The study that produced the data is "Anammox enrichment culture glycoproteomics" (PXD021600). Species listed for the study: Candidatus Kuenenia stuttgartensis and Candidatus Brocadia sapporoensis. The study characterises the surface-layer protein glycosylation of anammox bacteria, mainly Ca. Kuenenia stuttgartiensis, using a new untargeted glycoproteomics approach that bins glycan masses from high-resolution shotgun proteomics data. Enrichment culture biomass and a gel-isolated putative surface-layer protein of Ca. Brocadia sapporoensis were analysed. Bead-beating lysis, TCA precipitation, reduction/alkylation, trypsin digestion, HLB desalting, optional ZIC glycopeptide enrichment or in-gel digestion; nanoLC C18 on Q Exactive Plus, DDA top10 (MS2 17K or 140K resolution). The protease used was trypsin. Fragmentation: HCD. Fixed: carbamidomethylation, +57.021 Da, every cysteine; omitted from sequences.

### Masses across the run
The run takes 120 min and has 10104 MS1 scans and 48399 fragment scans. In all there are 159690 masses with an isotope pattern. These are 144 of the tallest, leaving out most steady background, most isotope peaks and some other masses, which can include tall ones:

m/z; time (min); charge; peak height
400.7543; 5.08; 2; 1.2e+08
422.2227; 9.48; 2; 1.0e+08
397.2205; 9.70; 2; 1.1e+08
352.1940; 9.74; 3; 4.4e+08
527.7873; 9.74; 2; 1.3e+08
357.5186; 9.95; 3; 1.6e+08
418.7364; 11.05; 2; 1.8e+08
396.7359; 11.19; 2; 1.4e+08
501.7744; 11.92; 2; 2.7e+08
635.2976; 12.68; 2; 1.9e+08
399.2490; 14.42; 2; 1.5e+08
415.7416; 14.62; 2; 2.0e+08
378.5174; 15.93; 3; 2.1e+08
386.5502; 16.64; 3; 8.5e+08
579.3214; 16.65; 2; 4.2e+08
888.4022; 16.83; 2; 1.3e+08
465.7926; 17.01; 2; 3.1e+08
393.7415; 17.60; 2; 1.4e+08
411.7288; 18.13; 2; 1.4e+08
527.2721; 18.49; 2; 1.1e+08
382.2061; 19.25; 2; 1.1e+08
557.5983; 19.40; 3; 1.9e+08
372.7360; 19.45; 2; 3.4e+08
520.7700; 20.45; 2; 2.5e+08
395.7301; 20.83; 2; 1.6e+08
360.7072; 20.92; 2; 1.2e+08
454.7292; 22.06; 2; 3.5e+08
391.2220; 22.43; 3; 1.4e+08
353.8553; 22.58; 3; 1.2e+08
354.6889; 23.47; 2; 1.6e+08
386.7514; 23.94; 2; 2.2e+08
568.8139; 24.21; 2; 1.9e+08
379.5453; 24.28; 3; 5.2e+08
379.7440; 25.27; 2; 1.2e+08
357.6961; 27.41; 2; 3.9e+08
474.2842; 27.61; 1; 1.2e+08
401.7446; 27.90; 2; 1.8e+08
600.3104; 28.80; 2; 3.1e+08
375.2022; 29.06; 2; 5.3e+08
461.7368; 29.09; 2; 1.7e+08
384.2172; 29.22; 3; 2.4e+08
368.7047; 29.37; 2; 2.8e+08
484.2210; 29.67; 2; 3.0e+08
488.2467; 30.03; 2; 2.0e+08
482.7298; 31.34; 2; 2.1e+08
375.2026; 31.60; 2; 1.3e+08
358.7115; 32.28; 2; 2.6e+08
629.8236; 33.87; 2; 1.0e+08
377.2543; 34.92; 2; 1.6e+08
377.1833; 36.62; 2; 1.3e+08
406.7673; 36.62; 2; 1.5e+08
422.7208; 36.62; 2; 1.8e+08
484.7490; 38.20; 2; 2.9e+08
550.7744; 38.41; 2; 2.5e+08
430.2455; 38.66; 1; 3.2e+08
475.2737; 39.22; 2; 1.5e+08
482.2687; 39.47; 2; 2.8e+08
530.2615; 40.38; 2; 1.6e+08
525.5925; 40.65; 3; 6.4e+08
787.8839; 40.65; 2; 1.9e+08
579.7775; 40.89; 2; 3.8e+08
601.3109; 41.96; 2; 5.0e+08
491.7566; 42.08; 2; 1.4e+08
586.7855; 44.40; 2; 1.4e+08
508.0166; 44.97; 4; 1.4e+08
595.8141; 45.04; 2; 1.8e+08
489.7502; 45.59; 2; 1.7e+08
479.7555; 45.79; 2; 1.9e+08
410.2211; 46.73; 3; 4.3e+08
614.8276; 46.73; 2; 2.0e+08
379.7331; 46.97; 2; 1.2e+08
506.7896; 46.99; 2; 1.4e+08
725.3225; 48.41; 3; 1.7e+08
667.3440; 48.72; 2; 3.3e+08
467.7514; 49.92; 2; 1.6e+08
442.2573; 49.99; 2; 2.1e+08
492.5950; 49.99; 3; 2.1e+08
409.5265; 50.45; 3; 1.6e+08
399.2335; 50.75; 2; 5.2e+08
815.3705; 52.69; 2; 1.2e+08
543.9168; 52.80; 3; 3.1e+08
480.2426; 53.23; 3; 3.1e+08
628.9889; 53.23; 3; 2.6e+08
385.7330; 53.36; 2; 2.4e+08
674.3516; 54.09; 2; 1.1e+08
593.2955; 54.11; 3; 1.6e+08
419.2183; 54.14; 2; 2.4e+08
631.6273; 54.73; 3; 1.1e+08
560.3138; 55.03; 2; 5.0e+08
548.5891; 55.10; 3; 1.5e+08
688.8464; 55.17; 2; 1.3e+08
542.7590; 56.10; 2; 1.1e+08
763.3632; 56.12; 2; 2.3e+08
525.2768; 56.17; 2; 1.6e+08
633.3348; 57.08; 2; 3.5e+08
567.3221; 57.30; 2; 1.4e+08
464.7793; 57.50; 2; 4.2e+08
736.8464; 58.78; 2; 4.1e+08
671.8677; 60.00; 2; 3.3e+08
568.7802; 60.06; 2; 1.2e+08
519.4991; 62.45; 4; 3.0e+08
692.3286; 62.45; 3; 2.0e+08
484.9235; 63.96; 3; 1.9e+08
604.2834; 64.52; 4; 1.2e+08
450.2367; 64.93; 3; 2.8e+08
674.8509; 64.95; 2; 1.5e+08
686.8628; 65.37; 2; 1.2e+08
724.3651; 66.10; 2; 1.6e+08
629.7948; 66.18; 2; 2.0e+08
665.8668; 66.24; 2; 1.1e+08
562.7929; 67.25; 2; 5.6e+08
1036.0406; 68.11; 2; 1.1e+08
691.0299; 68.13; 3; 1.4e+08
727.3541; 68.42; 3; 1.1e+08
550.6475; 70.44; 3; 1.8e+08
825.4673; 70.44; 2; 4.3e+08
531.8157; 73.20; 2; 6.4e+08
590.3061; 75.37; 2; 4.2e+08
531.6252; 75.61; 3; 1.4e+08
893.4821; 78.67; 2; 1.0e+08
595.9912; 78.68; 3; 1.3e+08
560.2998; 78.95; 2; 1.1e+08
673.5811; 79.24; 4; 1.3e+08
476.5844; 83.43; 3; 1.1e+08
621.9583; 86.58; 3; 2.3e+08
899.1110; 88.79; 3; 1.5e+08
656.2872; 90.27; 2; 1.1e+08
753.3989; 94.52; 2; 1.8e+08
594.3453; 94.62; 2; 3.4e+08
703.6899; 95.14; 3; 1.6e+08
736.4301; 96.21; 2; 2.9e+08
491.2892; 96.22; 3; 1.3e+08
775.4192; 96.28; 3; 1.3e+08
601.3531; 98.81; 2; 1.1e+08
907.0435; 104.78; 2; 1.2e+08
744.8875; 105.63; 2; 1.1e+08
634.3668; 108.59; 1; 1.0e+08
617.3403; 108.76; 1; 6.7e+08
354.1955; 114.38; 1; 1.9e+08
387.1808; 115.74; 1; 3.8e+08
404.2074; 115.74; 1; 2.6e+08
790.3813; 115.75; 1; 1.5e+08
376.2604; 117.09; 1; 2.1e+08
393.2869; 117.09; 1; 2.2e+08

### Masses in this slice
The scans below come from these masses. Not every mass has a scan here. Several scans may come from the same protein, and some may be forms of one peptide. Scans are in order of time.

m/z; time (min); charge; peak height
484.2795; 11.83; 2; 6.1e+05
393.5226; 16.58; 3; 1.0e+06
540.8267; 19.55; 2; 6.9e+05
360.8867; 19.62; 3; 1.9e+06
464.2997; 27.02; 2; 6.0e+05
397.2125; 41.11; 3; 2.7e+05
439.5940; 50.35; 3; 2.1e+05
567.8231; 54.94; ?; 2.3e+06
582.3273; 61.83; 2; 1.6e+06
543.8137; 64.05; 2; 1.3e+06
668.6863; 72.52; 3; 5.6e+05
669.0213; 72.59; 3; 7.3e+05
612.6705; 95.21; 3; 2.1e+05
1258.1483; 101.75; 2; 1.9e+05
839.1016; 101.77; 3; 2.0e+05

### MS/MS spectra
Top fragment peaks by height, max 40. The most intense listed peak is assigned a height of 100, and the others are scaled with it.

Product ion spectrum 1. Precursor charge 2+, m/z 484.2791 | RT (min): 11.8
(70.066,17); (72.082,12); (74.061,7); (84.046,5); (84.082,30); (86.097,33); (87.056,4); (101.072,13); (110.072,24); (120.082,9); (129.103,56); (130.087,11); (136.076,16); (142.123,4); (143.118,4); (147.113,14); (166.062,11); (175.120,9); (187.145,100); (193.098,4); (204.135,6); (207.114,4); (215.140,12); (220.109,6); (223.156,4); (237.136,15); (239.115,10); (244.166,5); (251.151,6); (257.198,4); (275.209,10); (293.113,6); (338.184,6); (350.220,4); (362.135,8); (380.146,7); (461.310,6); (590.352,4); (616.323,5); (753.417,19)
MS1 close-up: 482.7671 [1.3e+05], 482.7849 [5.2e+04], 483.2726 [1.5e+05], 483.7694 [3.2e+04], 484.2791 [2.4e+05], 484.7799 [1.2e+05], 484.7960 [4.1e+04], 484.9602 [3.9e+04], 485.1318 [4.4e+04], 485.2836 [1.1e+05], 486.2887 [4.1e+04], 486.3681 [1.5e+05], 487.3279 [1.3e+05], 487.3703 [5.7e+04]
Proposed sequence: TIYESVKK - firm, 99%
Source protein: Strongly similar to 2-oxoglutarate dehydrogenase (Lipoamide) E1-beta chain (pdh, Q1Q665, Kuenenia stuttgartiensis)
Annotation:
m/z 147.113: y1
m/z 275.209: y2
m/z 461.310: y4
m/z 590.352: y5
m/z 753.417: y6
m/z 215.140: b2
m/z 129.103: y1-H2O
m/z 130.087: y1-NH3
m/z 257.198: y2-H2O
m/z 74.061: a1
m/z 187.145: a2
m/z 293.113: internal YE
m/z 362.135: internal YES-H2O
m/z 380.146: internal YES
m/z 72.082: imm V
m/z 84.046: imm E-H2O
m/z 84.082: imm K-NH3
m/z 86.097: imm L/I
m/z 136.076: imm Y

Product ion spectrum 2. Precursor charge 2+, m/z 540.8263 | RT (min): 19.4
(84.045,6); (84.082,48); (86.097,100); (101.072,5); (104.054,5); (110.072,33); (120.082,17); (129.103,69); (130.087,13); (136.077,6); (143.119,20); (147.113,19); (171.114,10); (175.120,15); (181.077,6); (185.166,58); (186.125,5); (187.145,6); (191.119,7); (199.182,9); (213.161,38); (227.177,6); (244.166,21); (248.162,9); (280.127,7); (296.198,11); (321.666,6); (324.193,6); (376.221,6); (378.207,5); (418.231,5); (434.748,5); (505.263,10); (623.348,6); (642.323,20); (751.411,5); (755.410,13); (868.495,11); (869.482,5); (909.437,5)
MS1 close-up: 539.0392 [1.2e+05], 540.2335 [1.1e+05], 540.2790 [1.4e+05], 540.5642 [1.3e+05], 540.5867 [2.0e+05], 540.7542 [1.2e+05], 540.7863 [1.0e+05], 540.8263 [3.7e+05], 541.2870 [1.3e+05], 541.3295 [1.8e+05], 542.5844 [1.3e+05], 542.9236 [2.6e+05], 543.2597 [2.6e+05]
Proposed sequence: VIILHEQTK - firm, 99%
Source protein: Strongly similar to 2-oxoglutarate dehydrogenase (Lipoamide) E1-beta chain (pdh, Q1Q665, Kuenenia stuttgartiensis)
Annotation:
m/z 147.113: y1
m/z 248.162: y2
m/z 376.221: y3
m/z 505.263: y4
m/z 642.323: y5
m/z 321.666: y5++
m/z 755.410: y6
m/z 378.207: y6++
m/z 868.495: y7
m/z 434.748: y7++
m/z 213.161: b2
m/z 129.103: y1-H2O
m/z 130.087: y1-NH3
m/z 185.166: a2
m/z 199.182: internal II-CO
m/z 227.177: internal II
m/z 84.045: imm E-H2O
m/z 84.082: imm K-NH3
m/z 86.097: imm L/I
m/z 101.072: imm Q
m/z 110.072: imm H

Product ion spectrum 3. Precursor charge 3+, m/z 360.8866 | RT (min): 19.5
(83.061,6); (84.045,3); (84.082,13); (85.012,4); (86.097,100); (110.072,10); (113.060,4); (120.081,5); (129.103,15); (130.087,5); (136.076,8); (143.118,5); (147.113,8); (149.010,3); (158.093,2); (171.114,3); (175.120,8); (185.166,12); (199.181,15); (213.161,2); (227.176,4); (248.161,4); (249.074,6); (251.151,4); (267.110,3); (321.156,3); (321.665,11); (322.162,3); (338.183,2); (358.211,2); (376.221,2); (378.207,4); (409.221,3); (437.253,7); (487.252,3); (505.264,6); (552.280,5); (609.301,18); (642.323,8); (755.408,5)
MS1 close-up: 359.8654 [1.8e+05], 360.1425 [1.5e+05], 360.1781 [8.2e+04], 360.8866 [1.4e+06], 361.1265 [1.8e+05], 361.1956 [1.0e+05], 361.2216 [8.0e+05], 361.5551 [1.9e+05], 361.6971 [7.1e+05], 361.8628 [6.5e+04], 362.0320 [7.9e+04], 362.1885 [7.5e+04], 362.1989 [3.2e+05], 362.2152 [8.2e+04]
Same neutral mass as scan 2, in a different charge state and at about the same time. Recurring here: scan 2's y1, y2, y3, y4, y5, y5++, y6 and y6++.
Proposed sequence: VIILHEQTK - firm, 99%
Source protein: Strongly similar to 2-oxoglutarate dehydrogenase (Lipoamide) E1-beta chain (pdh, Q1Q665, Kuenenia stuttgartiensis)
Annotation:
m/z 147.113: y1
m/z 248.161: y2
m/z 376.221: y3
m/z 505.264: y4
m/z 642.323: y5
m/z 321.665: y5++
m/z 755.408: y6
m/z 378.207: y6++
m/z 213.161: b2
m/z 129.103: y1-H2O
m/z 130.087: y1-NH3
m/z 358.211: y3-H2O
m/z 487.252: y4-H2O
m/z 185.166: a2
m/z 199.181: internal II-CO
m/z 227.176: internal II
m/z 251.151: internal LH
m/z 267.110: internal HE
m/z 84.045: imm E-H2O
m/z 84.082: imm K-NH3
m/z 86.097: imm L/I
m/z 110.072: imm H

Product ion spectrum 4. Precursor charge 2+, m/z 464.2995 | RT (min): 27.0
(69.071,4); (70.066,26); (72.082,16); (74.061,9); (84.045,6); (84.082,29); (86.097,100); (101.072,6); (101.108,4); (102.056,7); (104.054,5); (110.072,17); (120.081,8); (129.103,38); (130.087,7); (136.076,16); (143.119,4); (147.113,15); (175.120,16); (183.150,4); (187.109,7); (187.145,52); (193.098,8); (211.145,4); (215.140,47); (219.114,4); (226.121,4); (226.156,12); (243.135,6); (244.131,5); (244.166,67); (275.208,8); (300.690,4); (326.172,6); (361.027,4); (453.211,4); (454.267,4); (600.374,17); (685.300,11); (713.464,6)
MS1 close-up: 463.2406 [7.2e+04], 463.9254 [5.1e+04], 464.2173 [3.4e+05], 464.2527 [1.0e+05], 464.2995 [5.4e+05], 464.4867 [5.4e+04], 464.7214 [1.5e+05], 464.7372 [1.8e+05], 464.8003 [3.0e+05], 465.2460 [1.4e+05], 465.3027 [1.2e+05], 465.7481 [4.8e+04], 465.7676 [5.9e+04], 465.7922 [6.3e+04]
Proposed sequence: TLLPLDKK - firm, 98%
Source protein: Strongly similar to 2-oxoglutarate dehydrogenase (Lipoamide) E1-beta chain (pdh, Q1Q665, Kuenenia stuttgartiensis)
Annotation:
m/z 147.113: y1
m/z 275.208: y2
m/z 600.374: y5
m/z 300.690: y5++
m/z 713.464: y6
m/z 215.140: b2
m/z 129.103: y1-H2O
m/z 130.087: y1-NH3
m/z 74.061: a1
m/z 187.145: a2
m/z 183.150: internal LP-CO
m/z 211.145: internal LP
m/z 244.131: internal DK
m/z 326.172: internal PLD
m/z 454.267: internal PLDK
m/z 70.066: imm P
m/z 84.082: imm K-NH3
m/z 86.097: imm L/I
m/z 101.108: imm K

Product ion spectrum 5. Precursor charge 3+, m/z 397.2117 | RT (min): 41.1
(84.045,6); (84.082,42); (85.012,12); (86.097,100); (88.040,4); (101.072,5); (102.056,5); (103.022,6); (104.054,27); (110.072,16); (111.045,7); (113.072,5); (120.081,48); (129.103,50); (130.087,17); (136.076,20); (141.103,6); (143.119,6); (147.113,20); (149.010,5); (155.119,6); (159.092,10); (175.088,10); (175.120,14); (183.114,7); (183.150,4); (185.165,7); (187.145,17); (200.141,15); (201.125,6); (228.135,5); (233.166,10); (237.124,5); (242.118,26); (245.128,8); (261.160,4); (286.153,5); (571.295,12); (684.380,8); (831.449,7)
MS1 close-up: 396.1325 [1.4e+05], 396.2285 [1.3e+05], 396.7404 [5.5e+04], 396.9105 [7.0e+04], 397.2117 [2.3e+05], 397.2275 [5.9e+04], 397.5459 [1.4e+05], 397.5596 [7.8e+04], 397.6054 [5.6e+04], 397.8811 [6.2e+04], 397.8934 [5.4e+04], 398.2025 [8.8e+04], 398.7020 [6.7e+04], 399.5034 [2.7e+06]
Proposed sequence: MNIFLSHTAR - good, 90%
Source protein: Strongly similar to acetate-CoA ligase (ADP-forming) subunit beta (acdB, A0A2C9CIX7, Kuenenia stuttgartiensis)
Annotation:
m/z 175.120: y1
m/z 571.295: y5
m/z 286.153: y5++
m/z 684.380: y6
m/z 831.449: y7
m/z 86.097: imm L/I
m/z 104.054: imm M
m/z 110.072: imm H
m/z 120.081: imm F

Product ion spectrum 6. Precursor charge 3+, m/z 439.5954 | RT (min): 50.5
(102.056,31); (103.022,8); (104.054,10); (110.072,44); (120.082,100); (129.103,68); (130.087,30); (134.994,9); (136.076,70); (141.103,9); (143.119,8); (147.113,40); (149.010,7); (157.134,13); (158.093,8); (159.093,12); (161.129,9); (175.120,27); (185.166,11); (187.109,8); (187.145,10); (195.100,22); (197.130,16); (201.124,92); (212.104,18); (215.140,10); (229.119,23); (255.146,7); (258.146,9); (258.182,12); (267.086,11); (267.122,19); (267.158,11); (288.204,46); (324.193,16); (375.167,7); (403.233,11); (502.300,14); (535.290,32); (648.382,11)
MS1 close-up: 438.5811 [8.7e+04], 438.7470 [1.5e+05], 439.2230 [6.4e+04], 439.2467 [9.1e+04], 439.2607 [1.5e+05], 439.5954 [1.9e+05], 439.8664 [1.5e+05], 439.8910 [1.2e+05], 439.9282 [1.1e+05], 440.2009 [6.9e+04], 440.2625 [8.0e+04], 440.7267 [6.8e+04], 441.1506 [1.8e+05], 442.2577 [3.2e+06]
Proposed sequence: TKGVSVEIVDLR with an M+1 precursor - fair, 75%
Source protein: Strongly similar to 2-oxoglutarate dehydrogenase (Lipoamide) E1-beta chain (pdh, Q1Q665, Kuenenia stuttgartiensis), if the peptide is right
Annotation:
m/z 175.120: y1
m/z 288.204: y2
m/z 403.233: y3
m/z 502.300: y4
m/z 158.093: y1-NH3
m/z 535.290: y10-NH3++
m/z 102.056: imm E

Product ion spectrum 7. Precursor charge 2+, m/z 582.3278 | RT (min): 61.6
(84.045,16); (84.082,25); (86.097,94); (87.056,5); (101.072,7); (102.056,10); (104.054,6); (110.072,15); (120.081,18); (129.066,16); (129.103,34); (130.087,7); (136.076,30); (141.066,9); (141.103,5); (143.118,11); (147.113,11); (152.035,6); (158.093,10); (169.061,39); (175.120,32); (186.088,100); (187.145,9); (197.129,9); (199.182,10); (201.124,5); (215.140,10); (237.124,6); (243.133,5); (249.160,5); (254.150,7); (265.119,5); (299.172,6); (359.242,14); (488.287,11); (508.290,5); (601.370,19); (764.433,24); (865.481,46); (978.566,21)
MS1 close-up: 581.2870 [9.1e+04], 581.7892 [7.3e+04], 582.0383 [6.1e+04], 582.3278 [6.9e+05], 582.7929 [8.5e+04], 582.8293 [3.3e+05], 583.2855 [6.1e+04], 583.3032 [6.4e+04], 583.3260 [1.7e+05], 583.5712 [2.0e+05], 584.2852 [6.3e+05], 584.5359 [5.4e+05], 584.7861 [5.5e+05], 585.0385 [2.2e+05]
Proposed sequence: GQITYLEAIR - firm, 99%
Source protein: Strongly similar to 2-oxoglutarate dehydrogenase (Lipoamide) E1-beta chain (pdh, Q1Q665, Kuenenia stuttgartiensis)
Annotation:
m/z 175.120: y1
m/z 359.242: y3
m/z 488.287: y4
m/z 601.370: y5
m/z 764.433: y6
m/z 865.481: y7
m/z 978.566: y8
m/z 186.088: b2
m/z 299.172: b3
m/z 169.061: b2-NH3
m/z 158.093: a2
m/z 187.145: internal IT-CO
m/z 197.129: internal IT-H2O
m/z 215.140: internal IT
m/z 237.124: internal TY-CO
m/z 243.133: internal LE
m/z 265.119: internal TY
m/z 84.045: imm E-H2O
m/z 86.097: imm L/I
m/z 101.072: imm Q
m/z 102.056: imm E
m/z 136.076: imm Y

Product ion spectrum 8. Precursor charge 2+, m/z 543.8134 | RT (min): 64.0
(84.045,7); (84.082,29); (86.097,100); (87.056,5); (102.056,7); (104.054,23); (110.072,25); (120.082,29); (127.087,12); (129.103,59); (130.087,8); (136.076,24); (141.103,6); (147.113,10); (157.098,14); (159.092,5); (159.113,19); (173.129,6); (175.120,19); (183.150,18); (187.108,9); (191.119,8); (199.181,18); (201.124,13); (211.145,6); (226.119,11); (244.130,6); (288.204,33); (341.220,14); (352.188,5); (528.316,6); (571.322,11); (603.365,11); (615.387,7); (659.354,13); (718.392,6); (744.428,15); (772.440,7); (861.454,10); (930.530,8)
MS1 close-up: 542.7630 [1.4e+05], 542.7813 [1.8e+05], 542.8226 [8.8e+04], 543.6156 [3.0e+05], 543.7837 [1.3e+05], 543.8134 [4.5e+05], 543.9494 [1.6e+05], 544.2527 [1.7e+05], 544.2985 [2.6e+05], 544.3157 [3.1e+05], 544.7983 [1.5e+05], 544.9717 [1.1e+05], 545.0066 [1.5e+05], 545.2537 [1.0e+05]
Proposed sequence: GVSVEIVDLR - firm, 99%
Source protein: Strongly similar to 2-oxoglutarate dehydrogenase (Lipoamide) E1-beta chain (pdh, Q1Q665, Kuenenia stuttgartiensis)
Annotation:
m/z 175.120: y1
m/z 288.204: y2
m/z 615.387: y5
m/z 744.428: y6
m/z 930.530: y8
m/z 157.098: b2
m/z 244.130: b3
m/z 226.119: b3-H2O
m/z 129.103: a2
m/z 159.113: internal VS-CO
m/z 187.108: internal VS
m/z 84.045: imm E-H2O
m/z 86.097: imm L/I
m/z 102.056: imm E

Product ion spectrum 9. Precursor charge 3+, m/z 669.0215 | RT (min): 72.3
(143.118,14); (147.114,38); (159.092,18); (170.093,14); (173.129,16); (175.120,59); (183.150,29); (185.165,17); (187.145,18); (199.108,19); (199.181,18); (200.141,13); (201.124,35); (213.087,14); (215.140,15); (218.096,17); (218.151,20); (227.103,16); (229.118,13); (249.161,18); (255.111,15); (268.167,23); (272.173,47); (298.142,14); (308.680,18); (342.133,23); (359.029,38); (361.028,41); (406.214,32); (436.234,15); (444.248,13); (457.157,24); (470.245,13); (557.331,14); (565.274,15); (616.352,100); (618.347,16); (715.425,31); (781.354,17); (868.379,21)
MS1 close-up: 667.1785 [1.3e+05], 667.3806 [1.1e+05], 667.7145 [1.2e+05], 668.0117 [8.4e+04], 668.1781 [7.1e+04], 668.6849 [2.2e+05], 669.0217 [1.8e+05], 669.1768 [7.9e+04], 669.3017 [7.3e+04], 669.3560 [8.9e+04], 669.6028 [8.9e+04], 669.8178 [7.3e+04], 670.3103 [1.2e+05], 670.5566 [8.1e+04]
Proposed sequence: IKDTVPEDDYIVPIGMAK with an M+1 precursor - good, 90%
Source protein: Strongly similar to 2-oxoglutarate dehydrogenase (Lipoamide) E1-beta chain (pdh, Q1Q665, Kuenenia stuttgartiensis)
Annotation:
m/z 147.114: y1
m/z 218.151: y2
m/z 406.214: y4
m/z 616.352: y6
m/z 308.680: y6++
m/z 715.425: y7
m/z 557.331: b5
m/z 200.141: y2-H2O
m/z 201.124: y2-NH3
m/z 268.167: internal PIG
m/z 342.133: internal PED
m/z 444.248: internal KDTV
m/z 457.157: internal PEDD
m/z 470.245: internal PIGMA

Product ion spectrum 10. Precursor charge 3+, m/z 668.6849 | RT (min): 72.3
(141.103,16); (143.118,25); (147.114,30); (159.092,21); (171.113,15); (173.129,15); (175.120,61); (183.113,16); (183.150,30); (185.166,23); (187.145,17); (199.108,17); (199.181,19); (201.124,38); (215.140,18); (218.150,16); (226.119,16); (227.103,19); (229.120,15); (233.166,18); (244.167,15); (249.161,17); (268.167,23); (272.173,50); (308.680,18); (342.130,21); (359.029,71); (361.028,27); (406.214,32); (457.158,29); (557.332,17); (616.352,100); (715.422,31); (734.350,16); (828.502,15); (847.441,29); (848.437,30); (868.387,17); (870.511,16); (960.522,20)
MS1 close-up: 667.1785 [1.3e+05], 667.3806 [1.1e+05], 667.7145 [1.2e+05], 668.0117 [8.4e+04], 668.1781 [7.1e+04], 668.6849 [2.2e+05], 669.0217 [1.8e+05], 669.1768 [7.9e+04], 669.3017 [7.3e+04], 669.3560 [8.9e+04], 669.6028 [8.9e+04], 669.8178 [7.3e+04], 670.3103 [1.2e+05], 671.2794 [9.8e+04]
Proposed sequence: IKDTVPEDDYIVPIGMAK - good, 90%
Source protein: Strongly similar to 2-oxoglutarate dehydrogenase (Lipoamide) E1-beta chain (pdh, Q1Q665, Kuenenia stuttgartiensis)
Annotation:
m/z 147.114: y1
m/z 218.150: y2
m/z 406.214: y4
m/z 616.352: y6
m/z 308.680: y6++
m/z 715.422: y7
m/z 828.502: y8
m/z 557.332: b5
m/z 201.124: y2-NH3
m/z 268.167: internal PIG
m/z 342.130: internal PED
m/z 457.158: internal PEDD

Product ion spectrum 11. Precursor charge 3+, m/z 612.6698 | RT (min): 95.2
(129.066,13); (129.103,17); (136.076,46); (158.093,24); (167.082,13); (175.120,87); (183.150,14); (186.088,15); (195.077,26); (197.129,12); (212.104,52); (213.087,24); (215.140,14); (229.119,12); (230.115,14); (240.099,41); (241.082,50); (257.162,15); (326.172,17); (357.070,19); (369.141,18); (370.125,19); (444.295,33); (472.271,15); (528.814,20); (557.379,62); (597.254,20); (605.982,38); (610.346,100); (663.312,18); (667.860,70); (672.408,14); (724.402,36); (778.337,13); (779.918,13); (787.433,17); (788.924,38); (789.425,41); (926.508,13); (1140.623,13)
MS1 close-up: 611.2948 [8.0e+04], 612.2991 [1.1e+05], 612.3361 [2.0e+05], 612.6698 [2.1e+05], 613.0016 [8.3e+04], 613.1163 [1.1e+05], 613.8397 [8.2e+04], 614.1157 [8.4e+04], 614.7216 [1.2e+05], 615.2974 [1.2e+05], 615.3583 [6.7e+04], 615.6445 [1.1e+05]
Proposed sequence: NAAPLDISEICHIIIR with an M+1 precursor - tentative, 50%
Source protein: Strongly similar to acetate-CoA ligase (ADP-forming) subunit beta (acdB, A0A2C9CIX7, Kuenenia stuttgartiensis), if the peptide is right
Annotation:
m/z 175.120: y1
m/z 1140.623: y9
m/z 186.088: b2
m/z 240.099: b3-NH3
m/z 158.093: a2

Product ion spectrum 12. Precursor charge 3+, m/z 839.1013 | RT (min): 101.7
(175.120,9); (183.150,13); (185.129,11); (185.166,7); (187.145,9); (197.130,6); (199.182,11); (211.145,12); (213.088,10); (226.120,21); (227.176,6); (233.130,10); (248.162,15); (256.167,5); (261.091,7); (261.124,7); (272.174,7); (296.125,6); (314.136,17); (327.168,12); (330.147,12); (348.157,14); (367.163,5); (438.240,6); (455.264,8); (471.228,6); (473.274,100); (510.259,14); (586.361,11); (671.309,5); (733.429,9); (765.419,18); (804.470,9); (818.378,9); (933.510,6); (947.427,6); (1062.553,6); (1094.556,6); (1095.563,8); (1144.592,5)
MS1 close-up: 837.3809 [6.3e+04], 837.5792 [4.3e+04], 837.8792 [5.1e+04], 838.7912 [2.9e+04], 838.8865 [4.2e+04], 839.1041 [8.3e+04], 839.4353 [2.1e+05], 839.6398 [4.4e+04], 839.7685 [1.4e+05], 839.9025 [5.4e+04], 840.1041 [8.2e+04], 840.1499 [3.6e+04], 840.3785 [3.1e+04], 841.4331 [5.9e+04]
Proposed sequence: IAAPDTPVPYSPLMEEAFIPQTK - good, 90%
Source protein: Strongly similar to 2-oxoglutarate dehydrogenase (Lipoamide) E1-beta chain (pdh, Q1Q665, Kuenenia stuttgartiensis)
Annotation:
m/z 248.162: y2
m/z 473.274: y4
m/z 586.361: y5
m/z 733.429: y6
m/z 804.470: y7
m/z 933.510: y8
m/z 1062.553: y9
m/z 185.129: b2
m/z 256.167: b3
m/z 765.419: b8
m/z 455.264: y4-H2O
m/z 1094.556: b11-H2O
m/z 183.150: internal PL-CO
m/z 197.130: internal PV
m/z 211.145: internal PL
m/z 213.088: internal PD
m/z 226.120: internal PQ
m/z 233.130: internal PY-CO
m/z 261.091: internal ME
m/z 261.124: internal PY
m/z 296.125: internal PDT-H2O
m/z 314.136: internal PDT
m/z 327.168: internal PQT
m/z 330.147: internal PYS-H2O
m/z 348.157: internal PYS
m/z 471.228: internal PLME
m/z 510.259: internal PDTPV
m/z 671.309: internal PLMEEA
m/z 1095.563: b11-H2O isotope

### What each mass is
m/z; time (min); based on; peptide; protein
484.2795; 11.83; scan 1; TIYESVKK; pdh
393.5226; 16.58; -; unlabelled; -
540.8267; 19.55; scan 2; VIILHEQTK; pdh
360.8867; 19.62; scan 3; VIILHEQTK; pdh
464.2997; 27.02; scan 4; TLLPLDKK; pdh
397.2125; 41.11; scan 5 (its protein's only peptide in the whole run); MNIFLSHTAR; acdB (rests on one peptide)
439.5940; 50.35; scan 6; TKGVSVEIVDLR with an M+1 precursor (uncertain); pdh, if the peptide is right
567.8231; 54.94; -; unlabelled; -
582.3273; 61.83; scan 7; GQITYLEAIR; pdh
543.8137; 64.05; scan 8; GVSVEIVDLR; pdh
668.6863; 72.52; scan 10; IKDTVPEDDYIVPIGMAK; pdh
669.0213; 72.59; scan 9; IKDTVPEDDYIVPIGMAK with an M+1 precursor; pdh
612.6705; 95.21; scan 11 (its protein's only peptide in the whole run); NAAPLDISEICHIIIR with an M+1 precursor (only a guess); acdB, if the peptide is right (rests on one peptide)
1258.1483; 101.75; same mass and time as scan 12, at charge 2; IAAPDTPVPYSPLMEEAFIPQTK; pdh
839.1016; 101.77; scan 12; IAAPDTPVPYSPLMEEAFIPQTK; pdh

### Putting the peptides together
- Scans 1, 2, 3, 4, 7, 8, 9, 10 and 12: 7 peptides of Strongly similar to 2-oxoglutarate dehydrogenase (Lipoamide) E1-beta chain (pdh, Q1Q665, Kuenenia stuttgartiensis). These scans cover residues 22-31, 198-215, 246-271, 275-283 and 310-332 of its 344 residues. Scan 6 may belong here too.